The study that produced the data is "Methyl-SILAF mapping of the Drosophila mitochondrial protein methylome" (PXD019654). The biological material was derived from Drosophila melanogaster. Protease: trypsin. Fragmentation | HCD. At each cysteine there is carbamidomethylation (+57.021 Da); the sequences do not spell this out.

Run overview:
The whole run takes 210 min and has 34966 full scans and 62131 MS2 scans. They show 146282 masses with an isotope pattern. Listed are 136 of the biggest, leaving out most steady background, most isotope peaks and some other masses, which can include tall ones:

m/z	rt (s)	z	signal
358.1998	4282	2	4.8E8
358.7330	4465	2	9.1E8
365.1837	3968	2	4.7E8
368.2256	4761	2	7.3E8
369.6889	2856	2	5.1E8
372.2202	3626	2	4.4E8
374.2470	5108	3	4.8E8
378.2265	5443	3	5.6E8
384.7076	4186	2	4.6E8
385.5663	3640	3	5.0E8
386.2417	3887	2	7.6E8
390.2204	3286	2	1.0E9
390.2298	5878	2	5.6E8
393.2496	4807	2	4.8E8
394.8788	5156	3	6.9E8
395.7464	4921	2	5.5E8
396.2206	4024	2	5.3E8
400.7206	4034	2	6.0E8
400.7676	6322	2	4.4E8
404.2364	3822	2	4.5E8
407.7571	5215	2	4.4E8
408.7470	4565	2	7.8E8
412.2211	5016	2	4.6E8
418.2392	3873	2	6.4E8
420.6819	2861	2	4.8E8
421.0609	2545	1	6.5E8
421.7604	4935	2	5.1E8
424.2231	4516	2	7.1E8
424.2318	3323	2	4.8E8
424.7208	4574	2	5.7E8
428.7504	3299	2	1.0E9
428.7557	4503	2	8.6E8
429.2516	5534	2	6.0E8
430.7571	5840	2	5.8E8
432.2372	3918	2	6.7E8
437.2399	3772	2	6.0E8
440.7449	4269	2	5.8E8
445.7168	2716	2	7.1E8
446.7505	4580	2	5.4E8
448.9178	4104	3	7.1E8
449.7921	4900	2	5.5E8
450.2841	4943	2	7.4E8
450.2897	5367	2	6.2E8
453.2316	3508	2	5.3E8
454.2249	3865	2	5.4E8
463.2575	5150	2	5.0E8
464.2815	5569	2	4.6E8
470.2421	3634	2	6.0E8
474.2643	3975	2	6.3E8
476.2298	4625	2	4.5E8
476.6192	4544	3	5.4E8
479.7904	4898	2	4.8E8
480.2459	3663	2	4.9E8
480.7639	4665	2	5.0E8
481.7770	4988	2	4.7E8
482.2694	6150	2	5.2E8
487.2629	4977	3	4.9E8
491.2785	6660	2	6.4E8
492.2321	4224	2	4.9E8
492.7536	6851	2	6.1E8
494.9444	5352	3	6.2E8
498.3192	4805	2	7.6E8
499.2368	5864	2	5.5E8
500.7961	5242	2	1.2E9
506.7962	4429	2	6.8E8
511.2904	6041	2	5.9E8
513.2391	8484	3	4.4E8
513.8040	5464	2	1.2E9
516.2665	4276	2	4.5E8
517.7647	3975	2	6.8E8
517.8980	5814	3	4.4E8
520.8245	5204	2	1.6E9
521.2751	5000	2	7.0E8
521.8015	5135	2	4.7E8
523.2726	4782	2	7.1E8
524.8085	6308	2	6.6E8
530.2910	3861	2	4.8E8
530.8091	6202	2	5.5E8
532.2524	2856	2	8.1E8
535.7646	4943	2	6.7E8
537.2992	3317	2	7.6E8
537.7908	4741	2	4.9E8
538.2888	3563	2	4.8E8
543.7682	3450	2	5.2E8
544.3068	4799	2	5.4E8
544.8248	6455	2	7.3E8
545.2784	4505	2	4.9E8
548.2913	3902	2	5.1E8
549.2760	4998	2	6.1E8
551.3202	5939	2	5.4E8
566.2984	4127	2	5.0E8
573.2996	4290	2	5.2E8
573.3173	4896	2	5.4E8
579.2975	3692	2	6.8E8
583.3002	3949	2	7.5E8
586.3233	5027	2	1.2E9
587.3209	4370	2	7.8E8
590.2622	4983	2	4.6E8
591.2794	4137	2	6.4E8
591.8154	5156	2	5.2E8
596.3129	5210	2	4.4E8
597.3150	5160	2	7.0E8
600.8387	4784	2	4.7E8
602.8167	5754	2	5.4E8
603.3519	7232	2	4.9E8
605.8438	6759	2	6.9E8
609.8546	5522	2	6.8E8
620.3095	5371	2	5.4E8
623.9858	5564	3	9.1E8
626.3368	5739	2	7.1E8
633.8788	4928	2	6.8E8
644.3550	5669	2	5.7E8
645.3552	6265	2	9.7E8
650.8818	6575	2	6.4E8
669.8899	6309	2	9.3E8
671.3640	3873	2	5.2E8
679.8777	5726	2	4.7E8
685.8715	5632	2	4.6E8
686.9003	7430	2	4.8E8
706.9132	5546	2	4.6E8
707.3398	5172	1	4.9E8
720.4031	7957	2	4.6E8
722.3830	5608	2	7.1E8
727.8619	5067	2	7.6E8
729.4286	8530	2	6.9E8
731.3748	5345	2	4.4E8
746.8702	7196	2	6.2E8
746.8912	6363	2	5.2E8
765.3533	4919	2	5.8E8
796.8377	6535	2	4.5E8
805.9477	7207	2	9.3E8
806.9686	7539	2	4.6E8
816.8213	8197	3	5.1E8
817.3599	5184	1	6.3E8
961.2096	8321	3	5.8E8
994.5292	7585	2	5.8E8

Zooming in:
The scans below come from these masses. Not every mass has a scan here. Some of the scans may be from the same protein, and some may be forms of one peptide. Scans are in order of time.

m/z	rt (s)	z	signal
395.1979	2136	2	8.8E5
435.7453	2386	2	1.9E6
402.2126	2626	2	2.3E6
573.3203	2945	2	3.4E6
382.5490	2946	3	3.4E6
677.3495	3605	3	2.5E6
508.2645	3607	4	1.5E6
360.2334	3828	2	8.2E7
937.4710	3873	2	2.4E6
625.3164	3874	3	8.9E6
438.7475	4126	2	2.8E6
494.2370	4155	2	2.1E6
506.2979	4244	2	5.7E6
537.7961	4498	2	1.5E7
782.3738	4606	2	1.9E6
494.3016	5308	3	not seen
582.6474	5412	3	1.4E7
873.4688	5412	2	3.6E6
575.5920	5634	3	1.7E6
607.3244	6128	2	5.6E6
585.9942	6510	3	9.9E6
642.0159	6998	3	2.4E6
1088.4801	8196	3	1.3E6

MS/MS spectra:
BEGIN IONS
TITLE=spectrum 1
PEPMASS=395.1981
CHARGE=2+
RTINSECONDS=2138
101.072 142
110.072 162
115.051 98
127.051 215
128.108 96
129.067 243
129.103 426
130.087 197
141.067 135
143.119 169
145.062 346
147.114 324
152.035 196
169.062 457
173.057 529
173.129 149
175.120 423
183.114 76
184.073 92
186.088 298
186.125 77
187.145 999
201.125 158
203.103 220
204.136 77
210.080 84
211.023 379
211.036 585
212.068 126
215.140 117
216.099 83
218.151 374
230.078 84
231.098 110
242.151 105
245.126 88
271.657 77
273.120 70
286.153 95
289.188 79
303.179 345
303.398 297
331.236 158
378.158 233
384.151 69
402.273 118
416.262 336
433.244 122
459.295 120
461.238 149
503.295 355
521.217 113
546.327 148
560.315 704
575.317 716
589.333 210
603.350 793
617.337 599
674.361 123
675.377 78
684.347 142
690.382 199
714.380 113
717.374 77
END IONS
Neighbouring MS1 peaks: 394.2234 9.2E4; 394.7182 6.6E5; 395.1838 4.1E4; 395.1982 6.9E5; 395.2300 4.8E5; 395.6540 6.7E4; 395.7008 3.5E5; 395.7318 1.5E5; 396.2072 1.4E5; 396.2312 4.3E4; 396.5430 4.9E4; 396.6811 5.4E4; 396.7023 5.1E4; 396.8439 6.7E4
Interpreted peaks: {"Imm-Q": 101.07, "a2": 145.06, "b2": 173.06, "y1": 175.12, "b3-H2O": 212.07, "b3": 230.08, "y5-H2O++": 271.66, "y2-NH3": 286.15, "y2": 303.18, "y3": 416.26, "y4": 503.30, "y5": 560.32, "y6": 617.34, "y7": 674.36}
ID: DGGGSLQR
Certainty: confident, 99%
Lower-ranked matches: none
Another precursor seems to contribute: GQGSGALAK (2+), giving y1 147.11, b2 186.09, y2 218.15, y3 331.24, y4 402.27, y5 459.30, y6 546.33, y7 603.35

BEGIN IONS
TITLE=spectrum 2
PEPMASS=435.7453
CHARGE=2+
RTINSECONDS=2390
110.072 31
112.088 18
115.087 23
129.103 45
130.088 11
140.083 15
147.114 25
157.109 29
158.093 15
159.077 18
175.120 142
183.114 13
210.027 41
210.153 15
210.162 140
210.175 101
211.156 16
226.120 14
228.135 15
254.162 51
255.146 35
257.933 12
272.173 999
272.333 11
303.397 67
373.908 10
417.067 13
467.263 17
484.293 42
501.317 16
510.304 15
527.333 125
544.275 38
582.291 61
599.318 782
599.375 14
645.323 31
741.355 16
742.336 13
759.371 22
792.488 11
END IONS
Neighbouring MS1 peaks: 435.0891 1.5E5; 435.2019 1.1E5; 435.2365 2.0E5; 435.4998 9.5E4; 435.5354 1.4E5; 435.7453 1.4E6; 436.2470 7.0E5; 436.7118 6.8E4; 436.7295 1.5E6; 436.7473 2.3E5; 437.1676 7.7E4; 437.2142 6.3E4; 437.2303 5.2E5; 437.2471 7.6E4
Interpreted peaks: {"Imm-R-NH3": 112.09, "y1-H2O": 157.11, "y1-NH3": 158.09, "y1": 175.12, "y2-H2O": 254.16, "y2-NH3": 255.15, "y2": 272.17, "b4-NH3": 467.26, "b4": 484.29, "b5-NH3": 582.29, "b5": 599.32}
ID: RVVEDPR
Certainty: tentative, 45%
Lower-ranked matches: none

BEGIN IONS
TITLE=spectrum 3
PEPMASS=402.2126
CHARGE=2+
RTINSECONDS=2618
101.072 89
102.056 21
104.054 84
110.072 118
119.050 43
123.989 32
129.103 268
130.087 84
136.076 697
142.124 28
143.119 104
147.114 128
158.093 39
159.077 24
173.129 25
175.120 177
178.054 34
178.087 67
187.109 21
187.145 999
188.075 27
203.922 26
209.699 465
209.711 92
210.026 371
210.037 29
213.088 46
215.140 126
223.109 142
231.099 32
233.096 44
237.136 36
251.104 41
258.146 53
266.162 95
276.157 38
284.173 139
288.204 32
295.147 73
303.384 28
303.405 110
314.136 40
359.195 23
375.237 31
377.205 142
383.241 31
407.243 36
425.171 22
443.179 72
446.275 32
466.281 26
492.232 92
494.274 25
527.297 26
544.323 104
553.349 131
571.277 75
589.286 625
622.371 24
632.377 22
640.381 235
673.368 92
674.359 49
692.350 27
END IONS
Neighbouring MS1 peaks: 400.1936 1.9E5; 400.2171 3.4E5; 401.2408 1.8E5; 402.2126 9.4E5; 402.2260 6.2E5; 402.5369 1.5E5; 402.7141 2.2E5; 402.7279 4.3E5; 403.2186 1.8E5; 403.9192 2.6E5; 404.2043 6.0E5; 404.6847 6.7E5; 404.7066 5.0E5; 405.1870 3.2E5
Interpreted peaks: {"Imm-E": 102.06, "y1-H2O": 129.10, "y1-NH3": 130.09, "y1": 147.11, "a2": 187.15, "b2": 215.14, "y2-H2O": 258.15, "y2": 276.16, "y5++": 295.15, "int PDT": 314.14, "y3-H2O": 359.20, "y3": 377.21, "int PDTE": 443.18, "y4": 492.23, "y5-H2O": 571.28, "y5": 589.29}
ID: TLPDTEK
Certainty: confident, 99%
Lower-ranked matches: none

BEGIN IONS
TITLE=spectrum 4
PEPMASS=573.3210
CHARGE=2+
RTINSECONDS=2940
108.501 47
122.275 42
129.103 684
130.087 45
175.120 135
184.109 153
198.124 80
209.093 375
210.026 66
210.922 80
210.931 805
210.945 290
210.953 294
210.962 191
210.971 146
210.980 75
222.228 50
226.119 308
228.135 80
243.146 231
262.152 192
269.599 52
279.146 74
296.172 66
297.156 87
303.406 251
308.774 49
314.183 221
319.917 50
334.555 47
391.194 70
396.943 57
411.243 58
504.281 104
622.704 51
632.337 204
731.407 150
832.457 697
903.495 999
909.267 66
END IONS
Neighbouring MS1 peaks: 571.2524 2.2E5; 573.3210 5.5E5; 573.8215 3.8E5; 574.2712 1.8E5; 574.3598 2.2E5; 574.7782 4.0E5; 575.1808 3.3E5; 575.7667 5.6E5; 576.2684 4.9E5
Interpreted peaks: {"y1": 175.12, "b2-NH3": 226.12, "int VQ": 228.14, "b2": 243.15, "y2": 262.15, "b3-H2O": 296.17, "b3-NH3": 297.16, "b3": 314.18, "y3": 391.19, "y4": 504.28, "y5": 632.34, "y6": 731.41, "y7": 832.46, "y8": 903.50}
ID: NKATVQLESR
Certainty: confident, 99%
Lower-ranked matches: none

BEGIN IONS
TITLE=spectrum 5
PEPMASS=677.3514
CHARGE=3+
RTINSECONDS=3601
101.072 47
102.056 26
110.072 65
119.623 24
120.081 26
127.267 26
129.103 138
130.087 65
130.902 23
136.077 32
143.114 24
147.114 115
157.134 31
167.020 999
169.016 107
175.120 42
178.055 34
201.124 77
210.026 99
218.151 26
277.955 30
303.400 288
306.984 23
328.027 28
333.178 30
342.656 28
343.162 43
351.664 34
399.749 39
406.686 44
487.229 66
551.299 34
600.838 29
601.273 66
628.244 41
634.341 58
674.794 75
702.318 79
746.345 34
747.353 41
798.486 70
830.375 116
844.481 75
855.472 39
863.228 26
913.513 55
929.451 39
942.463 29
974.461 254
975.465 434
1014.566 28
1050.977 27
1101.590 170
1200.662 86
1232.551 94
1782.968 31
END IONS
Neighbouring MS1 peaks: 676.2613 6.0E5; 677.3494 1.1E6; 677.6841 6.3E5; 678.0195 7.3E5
Interpreted peaks: {"Imm-Q": 101.07, "Imm-E": 102.06, "y1-H2O": 129.10, "y1-NH3": 130.09, "y1": 147.11, "y3": 333.18, "b6-H2O++": 342.66, "b6++": 351.66, "y7++": 399.75, "b7-H2O++": 406.69, "b4": 487.23, "y10++": 551.30, "y11++": 600.84, "b5": 601.27, "b6": 702.32, "y7": 798.49, "b7": 830.38, "y8": 913.51, "b8": 929.45, "b17++": 942.46, "y9": 1014.57, "y10": 1101.59, "y11": 1200.66, "b11": 1232.55}
ID: RSQDNTQVSTDVRPIGEK
Certainty: confident, 99%
Lower-ranked matches: none

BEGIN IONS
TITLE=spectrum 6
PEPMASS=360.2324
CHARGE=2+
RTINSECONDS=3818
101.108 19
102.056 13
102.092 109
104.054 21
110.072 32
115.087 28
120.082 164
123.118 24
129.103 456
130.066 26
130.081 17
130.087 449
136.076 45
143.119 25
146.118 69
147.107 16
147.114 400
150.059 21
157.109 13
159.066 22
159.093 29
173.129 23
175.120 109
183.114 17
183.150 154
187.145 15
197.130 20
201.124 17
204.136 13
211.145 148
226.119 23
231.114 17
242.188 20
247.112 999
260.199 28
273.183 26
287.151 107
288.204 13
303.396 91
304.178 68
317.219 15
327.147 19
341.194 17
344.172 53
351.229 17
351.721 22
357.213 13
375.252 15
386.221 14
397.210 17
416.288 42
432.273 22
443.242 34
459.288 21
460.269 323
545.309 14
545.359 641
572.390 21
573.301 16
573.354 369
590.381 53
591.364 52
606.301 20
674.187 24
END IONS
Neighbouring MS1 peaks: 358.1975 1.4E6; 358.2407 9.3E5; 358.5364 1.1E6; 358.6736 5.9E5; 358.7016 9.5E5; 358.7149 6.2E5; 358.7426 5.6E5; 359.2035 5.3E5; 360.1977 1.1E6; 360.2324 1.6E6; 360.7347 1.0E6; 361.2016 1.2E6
Interpreted peaks: no ion series assigned
ID: no peptide assigned

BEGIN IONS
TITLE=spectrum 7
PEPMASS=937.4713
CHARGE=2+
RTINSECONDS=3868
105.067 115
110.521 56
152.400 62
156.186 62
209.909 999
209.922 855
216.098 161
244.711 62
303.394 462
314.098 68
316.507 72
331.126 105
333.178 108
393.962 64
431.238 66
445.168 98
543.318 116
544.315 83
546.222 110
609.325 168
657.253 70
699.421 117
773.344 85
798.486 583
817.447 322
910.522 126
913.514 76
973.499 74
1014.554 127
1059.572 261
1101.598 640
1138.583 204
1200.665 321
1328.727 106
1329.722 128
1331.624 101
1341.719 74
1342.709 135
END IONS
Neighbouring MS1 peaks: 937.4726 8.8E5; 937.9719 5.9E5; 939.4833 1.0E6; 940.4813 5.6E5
Against scan 5, this peptide measures about 156.10 Da lighter. The peaks in common include that scan's y3, y7, y8, y9, y10 and y11. Moved by the same mass: scan 5's b4 to 331.13 (b3 here), b5 to 445.17 (b4 here), b6 to 546.22 (b5 here), b8 to 773.34 (b7 here).
Interpreted peaks: {"b2": 216.10, "b3-NH3": 314.10, "b3": 331.13, "y3": 333.18, "b4": 445.17, "y5": 543.32, "b5": 546.22, "b6-NH3": 657.25, "y6": 699.42, "b7": 773.34, "y7": 798.49, "y8": 913.51, "y9": 1014.55, "y10": 1101.60, "y11": 1200.67, "y12": 1328.73, "y12 iso1": 1329.72, "b12": 1331.62}
ID: SQDNTQVSTDVRPIGEK
Certainty: confident, 99%
Lower-ranked matches: none

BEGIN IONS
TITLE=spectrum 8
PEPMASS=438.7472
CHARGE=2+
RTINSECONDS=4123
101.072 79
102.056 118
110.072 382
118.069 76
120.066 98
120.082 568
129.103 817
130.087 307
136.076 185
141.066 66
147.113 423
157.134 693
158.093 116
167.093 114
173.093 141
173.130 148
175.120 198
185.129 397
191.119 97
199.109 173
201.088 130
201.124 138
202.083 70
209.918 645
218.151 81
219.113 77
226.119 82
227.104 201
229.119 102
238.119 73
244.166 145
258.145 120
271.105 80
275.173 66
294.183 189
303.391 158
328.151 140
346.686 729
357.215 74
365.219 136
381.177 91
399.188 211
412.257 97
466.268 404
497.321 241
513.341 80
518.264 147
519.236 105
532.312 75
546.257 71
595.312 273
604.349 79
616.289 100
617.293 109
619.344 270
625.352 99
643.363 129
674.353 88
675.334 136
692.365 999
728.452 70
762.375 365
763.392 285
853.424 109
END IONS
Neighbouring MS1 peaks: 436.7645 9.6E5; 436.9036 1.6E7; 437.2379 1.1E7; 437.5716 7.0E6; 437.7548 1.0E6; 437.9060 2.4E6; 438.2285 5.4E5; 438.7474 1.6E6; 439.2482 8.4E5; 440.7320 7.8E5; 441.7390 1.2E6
Interpreted peaks: {"Imm-E": 102.06, "Imm-F": 120.08, "y1-H2O": 129.10, "y1-NH3": 130.09, "y1": 147.11, "a2": 157.13, "int TA": 173.09, "b2": 185.13, "int AF-CO": 191.12, "int PE-CO": 199.11, "int AF": 219.11, "int PE": 227.10, "y2": 294.18, "int PET": 328.15, "y6++": 346.69, "y3": 365.22, "int APET": 399.19, "y4": 466.27, "int PETAF": 546.26, "y5": 595.31, "y6-H2O": 674.35, "y6-NH3": 675.33, "y6": 692.37}
ID: IAPETAFK
Certainty: confident, 99%
Lower-ranked matches: none

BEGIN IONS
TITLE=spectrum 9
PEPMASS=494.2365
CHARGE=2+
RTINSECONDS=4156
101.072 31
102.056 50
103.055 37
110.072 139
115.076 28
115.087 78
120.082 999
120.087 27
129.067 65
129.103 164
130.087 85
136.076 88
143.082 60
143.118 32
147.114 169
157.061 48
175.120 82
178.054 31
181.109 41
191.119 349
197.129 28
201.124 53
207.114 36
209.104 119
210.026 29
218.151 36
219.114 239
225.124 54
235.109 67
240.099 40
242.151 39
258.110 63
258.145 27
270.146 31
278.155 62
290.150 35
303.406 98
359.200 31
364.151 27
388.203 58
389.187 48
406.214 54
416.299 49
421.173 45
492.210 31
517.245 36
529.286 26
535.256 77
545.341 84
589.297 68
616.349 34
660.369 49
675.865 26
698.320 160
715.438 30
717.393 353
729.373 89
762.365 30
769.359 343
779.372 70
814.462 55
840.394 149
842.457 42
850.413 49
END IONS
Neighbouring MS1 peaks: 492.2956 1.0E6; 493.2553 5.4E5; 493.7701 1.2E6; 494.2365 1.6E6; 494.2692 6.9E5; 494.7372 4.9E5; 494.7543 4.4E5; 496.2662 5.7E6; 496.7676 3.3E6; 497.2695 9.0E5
Interpreted peaks: {"Imm-Q": 101.07, "Imm-E": 102.06, "int AA-CO": 115.09, "Imm-F": 120.08, "y1-H2O": 129.10, "y1-NH3": 130.09, "Imm-Y": 136.08, "int AA": 143.08, "y1": 147.11, "a2": 191.12, "int AY-CO": 207.11, "b2": 219.11, "int AY": 235.11, "int EQ-H2O": 240.10, "int EQ": 258.11, "y2": 278.16, "b3": 290.15, "int AYE": 364.15, "y3-H2O": 388.20, "y3-NH3": 389.19, "y3": 406.21, "int YEQ": 421.17, "int AYEQ": 492.21, "y4-H2O": 517.25, "y4": 535.26, "y5": 698.32, "y6": 769.36, "y7": 840.39}
ID: FAAYEQMK
Certainty: confident, 99%
Lower-ranked matches: none

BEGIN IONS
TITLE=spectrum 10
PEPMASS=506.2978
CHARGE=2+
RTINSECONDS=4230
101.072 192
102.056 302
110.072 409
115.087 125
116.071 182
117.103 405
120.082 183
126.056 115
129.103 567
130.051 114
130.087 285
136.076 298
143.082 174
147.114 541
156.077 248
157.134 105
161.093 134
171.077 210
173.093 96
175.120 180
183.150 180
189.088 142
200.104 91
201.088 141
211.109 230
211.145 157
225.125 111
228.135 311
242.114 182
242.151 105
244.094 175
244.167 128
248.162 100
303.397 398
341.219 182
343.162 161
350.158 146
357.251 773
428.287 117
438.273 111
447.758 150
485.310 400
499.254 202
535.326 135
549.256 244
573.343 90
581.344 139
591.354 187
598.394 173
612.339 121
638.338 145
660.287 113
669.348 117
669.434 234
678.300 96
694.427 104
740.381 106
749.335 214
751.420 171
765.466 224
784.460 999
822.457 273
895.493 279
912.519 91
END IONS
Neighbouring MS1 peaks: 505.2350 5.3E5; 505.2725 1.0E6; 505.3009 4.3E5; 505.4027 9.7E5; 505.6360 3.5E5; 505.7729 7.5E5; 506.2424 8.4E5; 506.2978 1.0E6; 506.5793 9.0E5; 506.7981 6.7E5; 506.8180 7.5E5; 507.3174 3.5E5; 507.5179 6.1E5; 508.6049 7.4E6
Interpreted peaks: {"Imm-Q": 101.07, "y1-H2O": 129.10, "y1-NH3": 130.09, "y1": 147.11, "b2-NH3": 211.11, "b2": 228.14, "int AIG": 242.15, "b3": 343.16, "y3": 357.25, "y4": 428.29, "y9-H2O++": 447.76, "y5": 485.31, "y6": 598.39, "y7": 669.43, "y8": 784.46, "y9-NH3": 895.49, "y9": 912.52}
ID: VQDAIGAPIK
Certainty: confident, 99%
Lower-ranked matches: none

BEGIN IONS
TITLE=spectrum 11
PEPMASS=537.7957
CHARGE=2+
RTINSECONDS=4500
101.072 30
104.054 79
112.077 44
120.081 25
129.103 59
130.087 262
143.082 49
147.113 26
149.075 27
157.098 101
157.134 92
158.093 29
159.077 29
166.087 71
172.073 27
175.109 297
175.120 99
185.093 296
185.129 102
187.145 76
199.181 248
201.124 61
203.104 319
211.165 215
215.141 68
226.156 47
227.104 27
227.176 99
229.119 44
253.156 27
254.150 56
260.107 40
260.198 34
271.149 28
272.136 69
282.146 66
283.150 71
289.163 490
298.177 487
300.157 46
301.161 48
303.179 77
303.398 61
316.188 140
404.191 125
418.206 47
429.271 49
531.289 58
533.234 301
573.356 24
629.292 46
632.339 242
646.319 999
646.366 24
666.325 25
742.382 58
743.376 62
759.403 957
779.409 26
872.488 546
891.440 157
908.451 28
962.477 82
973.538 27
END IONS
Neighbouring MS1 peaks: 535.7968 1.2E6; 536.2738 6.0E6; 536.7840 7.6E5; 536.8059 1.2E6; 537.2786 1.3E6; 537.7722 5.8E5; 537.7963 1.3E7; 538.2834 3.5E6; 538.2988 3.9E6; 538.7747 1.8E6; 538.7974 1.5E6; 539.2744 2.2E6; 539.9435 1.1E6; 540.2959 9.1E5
Interpreted peaks: {"y1-NH3": 158.09, "a2": 175.11, "y1": 175.12, "b2-H2O": 185.09, "int TI-CO": 187.15, "int II-CO": 199.18, "b2": 203.10, "int TI": 215.14, "int II": 227.18, "y2-NH3": 272.14, "y2": 289.16, "b3-H2O": 298.18, "b3": 316.19, "y3": 404.19, "b4": 429.27, "y4": 533.23, "y5-NH3": 629.29, "y5": 646.32, "y6-NH3": 742.38, "y6": 759.40, "y7": 872.49, "y8": 973.54}
ID: TTIILEDNR
Certainty: confident, 99%
Lower-ranked matches: none

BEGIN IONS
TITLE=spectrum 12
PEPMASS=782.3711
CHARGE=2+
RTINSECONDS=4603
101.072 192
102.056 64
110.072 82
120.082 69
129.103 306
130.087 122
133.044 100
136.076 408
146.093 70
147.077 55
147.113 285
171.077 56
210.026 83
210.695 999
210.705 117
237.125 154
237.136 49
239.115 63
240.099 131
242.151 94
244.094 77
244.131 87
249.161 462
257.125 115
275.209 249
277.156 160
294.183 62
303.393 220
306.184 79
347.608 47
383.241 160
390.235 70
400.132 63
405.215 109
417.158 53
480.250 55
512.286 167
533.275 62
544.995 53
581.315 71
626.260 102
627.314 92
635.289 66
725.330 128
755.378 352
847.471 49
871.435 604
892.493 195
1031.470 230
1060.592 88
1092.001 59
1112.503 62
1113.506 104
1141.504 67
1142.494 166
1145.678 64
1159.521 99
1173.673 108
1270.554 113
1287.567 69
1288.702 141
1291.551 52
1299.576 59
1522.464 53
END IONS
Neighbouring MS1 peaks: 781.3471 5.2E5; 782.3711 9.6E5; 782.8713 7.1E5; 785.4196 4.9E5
Interpreted peaks: {"Imm-Q": 101.07, "Imm-E": 102.06, "Imm-H": 110.07, "Imm-F": 120.08, "y1-H2O": 129.10, "y1-NH3": 130.09, "Imm-C(cam)": 133.04, "Imm-Y": 136.08, "y1": 147.11, "a2": 249.16, "b2": 277.16, "y3": 383.24, "b3": 405.22, "int QQC": 417.16, "y4": 512.29, "b4": 533.28, "int PFDEH": 626.26, "y5": 627.31, "y10-H2O++": 635.29, "int PFDEHV": 725.33, "y7": 871.44, "y8": 1031.47, "y9-NH3": 1142.49, "y9": 1159.52, "y10-NH3": 1270.55}
ID: YLQQCPFDEHVK
Certainty: confident, 99%
Lower-ranked matches: none

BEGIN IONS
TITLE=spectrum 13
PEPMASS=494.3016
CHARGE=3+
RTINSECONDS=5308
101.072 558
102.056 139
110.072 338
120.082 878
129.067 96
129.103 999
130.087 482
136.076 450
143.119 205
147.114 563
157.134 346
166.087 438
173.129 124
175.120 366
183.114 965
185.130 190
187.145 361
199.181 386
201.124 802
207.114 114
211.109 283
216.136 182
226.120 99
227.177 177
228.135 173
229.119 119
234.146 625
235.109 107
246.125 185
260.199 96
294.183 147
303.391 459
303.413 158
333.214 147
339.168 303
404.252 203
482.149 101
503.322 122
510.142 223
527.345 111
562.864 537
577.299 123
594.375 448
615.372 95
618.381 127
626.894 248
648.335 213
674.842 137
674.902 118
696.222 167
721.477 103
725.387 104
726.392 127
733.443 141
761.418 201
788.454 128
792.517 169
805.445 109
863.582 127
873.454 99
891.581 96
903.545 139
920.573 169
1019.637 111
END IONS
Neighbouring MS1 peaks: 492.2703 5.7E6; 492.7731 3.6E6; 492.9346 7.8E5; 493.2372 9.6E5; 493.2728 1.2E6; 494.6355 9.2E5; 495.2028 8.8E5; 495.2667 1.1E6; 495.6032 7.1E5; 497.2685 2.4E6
Interpreted peaks: {"Imm-Q": 101.07, "a1": 102.06, "y1-H2O": 129.10, "y1-NH3": 130.09, "y1": 147.11, "a2": 201.12, "b2-H2O": 211.11, "y2-H2O": 216.14, "b2": 229.12, "y2": 234.15, "y3": 333.21, "b3-H2O": 339.17, "y4": 404.25, "y5": 503.32, "y10++": 527.35, "y11++": 562.86, "b12-H2O++": 615.37, "y12-NH3++": 618.38, "y12++": 626.89}
ID: EVQAARPLLVAVSK
Certainty: confident, 99%
Lower-ranked matches: none

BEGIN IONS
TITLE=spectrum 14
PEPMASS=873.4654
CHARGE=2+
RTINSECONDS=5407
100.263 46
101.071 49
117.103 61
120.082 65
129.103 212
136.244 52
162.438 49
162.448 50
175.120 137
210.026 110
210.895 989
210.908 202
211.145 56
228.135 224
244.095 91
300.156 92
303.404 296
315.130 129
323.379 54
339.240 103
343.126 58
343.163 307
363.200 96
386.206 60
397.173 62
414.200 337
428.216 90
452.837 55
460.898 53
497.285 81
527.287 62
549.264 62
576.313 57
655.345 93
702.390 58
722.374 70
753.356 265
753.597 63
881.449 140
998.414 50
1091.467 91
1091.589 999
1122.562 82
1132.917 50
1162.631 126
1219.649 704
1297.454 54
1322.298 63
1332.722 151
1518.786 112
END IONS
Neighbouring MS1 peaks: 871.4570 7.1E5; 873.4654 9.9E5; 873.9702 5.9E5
Against scan 10, the neutral mass is about 734.34 Da heavier. Shared peaks include that scan's b2 and b3. Shifted by that mass: scan 10's y1 to 881.45 (y8 here), y3 to 1091.59 (y10 here), y4 to 1162.63 (y11 here), y5 to 1219.65 (y12 here), y6 to 1332.72 (y13 here).
Interpreted peaks: {"Imm-Q": 101.07, "Imm-F": 120.08, "y1": 175.12, "int PI": 211.15, "b2": 228.14, "int QD": 244.10, "int DAI": 300.16, "int QDA": 315.13, "int PIK": 339.24, "b3": 343.16, "y3": 363.20, "a4": 386.21, "b4-NH3": 397.17, "b4": 414.20, "int QDAI": 428.22, "b5": 527.29, "y5": 549.26, "b7": 655.35, "y14++": 702.39, "y7": 753.36, "y8": 881.45, "y10": 1091.59, "y11": 1162.63, "y12": 1219.65, "y13": 1332.72, "y15": 1518.79}
ID: VQDAIGAPIKGFGETSR
Certainty: confident, 99%
Lower-ranked matches: none

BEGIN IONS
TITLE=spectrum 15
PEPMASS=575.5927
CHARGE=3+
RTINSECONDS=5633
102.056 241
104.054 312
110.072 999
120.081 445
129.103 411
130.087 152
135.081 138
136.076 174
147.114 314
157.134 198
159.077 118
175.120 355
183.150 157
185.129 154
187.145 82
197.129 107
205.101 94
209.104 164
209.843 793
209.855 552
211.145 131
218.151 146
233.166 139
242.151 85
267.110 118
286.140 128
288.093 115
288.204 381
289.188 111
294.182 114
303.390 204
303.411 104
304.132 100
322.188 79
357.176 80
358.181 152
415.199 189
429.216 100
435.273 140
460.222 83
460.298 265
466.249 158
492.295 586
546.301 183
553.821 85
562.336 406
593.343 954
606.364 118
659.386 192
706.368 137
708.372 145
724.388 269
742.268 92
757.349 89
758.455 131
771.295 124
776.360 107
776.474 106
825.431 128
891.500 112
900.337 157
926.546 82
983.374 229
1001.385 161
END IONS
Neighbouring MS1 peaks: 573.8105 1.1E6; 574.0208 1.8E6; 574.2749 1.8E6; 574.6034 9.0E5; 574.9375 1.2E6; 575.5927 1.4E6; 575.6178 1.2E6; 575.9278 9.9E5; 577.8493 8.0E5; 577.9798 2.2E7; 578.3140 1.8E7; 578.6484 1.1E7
Interpreted peaks: {"Imm-E": 102.06, "Imm-M": 104.05, "Imm-H": 110.07, "Imm-F": 120.08, "y1": 175.12, "y2": 322.19, "y3": 435.27, "y4": 492.30, "y5": 593.34, "y6-H2O": 706.37, "y6": 724.39, "b8": 771.30, "y7": 825.43, "b9": 900.34, "b10-H2O": 983.37, "b10": 1001.39}
ID: SSDAHSGEETMTGLFR
Certainty: confident, 99%
Lower-ranked matches: none

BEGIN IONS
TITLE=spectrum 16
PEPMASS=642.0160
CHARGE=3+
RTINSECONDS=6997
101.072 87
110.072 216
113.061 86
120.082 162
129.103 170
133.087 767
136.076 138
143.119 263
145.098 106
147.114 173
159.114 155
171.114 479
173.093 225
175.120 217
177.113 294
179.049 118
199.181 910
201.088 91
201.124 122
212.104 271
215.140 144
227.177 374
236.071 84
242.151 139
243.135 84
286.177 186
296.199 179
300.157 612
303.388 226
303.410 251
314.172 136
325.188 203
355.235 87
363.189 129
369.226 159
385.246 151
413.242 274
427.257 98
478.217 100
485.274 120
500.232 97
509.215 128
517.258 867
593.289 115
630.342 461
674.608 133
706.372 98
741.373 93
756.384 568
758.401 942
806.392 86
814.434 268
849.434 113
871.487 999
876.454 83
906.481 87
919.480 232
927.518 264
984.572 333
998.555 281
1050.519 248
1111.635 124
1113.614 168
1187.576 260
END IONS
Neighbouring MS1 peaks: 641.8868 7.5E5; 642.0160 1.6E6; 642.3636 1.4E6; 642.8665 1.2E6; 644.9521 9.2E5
Interpreted peaks: {"Imm-Q": 101.07, "Imm-H": 110.07, "y1-H2O": 129.10, "y1": 147.11, "y3-H2O++": 173.09, "a2": 199.18, "b2": 227.18, "b3-H2O": 296.20, "int PNL": 325.19, "y3": 363.19, "y4": 478.22, "int PNLHM": 593.29, "int PNLHMI": 706.37, "y13++": 756.38, "y7": 806.39, "y15++": 849.43, "y8": 919.48, "y9": 1050.52, "y10": 1187.58}
ID: ILSVPNLHMIQTVDSEK
Certainty: confident, 99%
Lower-ranked matches: none
Another precursor seems to contribute: VAEILQLPNMR (2+), giving b2 171.11, y1 175.12, b3 300.16, b4 413.24, y4 517.26, y5 630.34, y6 758.40, y7 871.49, y8 984.57, y9 1113.61

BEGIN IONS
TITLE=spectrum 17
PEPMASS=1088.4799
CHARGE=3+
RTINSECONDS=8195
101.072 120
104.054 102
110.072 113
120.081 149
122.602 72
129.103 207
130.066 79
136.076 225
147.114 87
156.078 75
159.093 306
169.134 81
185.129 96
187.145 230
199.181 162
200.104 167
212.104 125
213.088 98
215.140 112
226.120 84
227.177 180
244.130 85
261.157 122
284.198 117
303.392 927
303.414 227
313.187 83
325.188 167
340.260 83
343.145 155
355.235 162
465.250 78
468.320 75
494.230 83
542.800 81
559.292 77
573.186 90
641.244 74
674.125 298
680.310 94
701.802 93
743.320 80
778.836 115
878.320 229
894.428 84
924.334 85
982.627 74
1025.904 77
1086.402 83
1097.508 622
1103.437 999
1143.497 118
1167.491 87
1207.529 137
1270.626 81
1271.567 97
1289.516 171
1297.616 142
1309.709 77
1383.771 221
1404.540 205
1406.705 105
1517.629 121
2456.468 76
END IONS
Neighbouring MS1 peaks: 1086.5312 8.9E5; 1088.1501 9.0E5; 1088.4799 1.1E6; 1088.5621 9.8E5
Interpreted peaks: no ion series assigned
ID: unknown

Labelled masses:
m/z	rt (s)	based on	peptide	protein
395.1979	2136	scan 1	DGGGSLQR	Mitochondrial import inner membrane translocase subunit Tim21 (Q9VMR0)
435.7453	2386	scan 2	RVVEDPR (only a guess)	Mitochondrial import inner membrane translocase subunit Tim21 (Q9VMR0), if the peptide is right
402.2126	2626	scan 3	TLPDTEK	ALB of Bos taurus, a contaminant
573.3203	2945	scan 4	NKATVQLESR	Mitochondrial import inner membrane translocase subunit Tim21 (Q9VMR0)
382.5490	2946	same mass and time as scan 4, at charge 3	NKATVQLESR	Mitochondrial import inner membrane translocase subunit Tim21 (Q9VMR0)
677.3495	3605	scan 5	RSQDNTQVSTDVRPIGEK	Mitochondrial import inner membrane translocase subunit Tim21 (Q9VMR0)
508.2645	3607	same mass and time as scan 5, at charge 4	RSQDNTQVSTDVRPIGEK	Mitochondrial import inner membrane translocase subunit Tim21 (Q9VMR0)
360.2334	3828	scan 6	unlabelled	-
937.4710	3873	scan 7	SQDNTQVSTDVRPIGEK	Mitochondrial import inner membrane translocase subunit Tim21 (Q9VMR0)
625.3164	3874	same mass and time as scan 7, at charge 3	SQDNTQVSTDVRPIGEK	Mitochondrial import inner membrane translocase subunit Tim21 (Q9VMR0)
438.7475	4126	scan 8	IAPETAFK	SCaMC
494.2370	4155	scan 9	FAAYEQMK	SCaMC
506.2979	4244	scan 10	VQDAIGAPIK	Mitochondrial import inner membrane translocase subunit Tim21 (Q9VMR0)
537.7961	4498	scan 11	TTIILEDNR	Mitochondrial import inner membrane translocase subunit Tim21 (Q9VMR0)
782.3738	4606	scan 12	YLQQCPFDEHVK	ALB of Bos taurus, a contaminant
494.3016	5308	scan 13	EVQAARPLLVAVSK	Pyridoxal phosphate homeostasis protein (Q9VA97)
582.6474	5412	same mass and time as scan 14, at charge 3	VQDAIGAPIKGFGETSR	Mitochondrial import inner membrane translocase subunit Tim21 (Q9VMR0)
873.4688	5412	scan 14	VQDAIGAPIKGFGETSR	Mitochondrial import inner membrane translocase subunit Tim21 (Q9VMR0)
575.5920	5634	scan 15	SSDAHSGEETMTGLFR	SCaMC
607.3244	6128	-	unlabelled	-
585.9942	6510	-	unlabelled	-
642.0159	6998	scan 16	ILSVPNLHMIQTVDSEK	Pyridoxal phosphate homeostasis protein (Q9VA97)
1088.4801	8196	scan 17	unlabelled	-

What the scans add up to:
- Scans 1, 4, 5, 7, 10, 11 and 14: 7 peptides of Mitochondrial import inner membrane translocase subunit Tim21 (Dmel\CG7382, Q9VMR0). These scans cover residues 44-68, 123-139, 170-179 and 201-209 of its 236 residues. Scan 2 may belong here too.
- Scans 3 and 12: 2 peptides of Albumin (ALB, P02769, Bos taurus), a common contaminant. These scans cover residues 54-65 and 538-544 of its 607 residues.
- Scans 8, 9 and 15: 3 peptides of RE56970p (SCaMC, Q9VTX3). These scans cover residues 129-144 and 303-318 of its 363 residues.
- Scans 13 and 16: 2 peptides of Pyridoxal phosphate homeostasis protein (Dmel\CG1983, Q9VA97). These scans cover residues 32-45 and 103-119 of its 254 residues.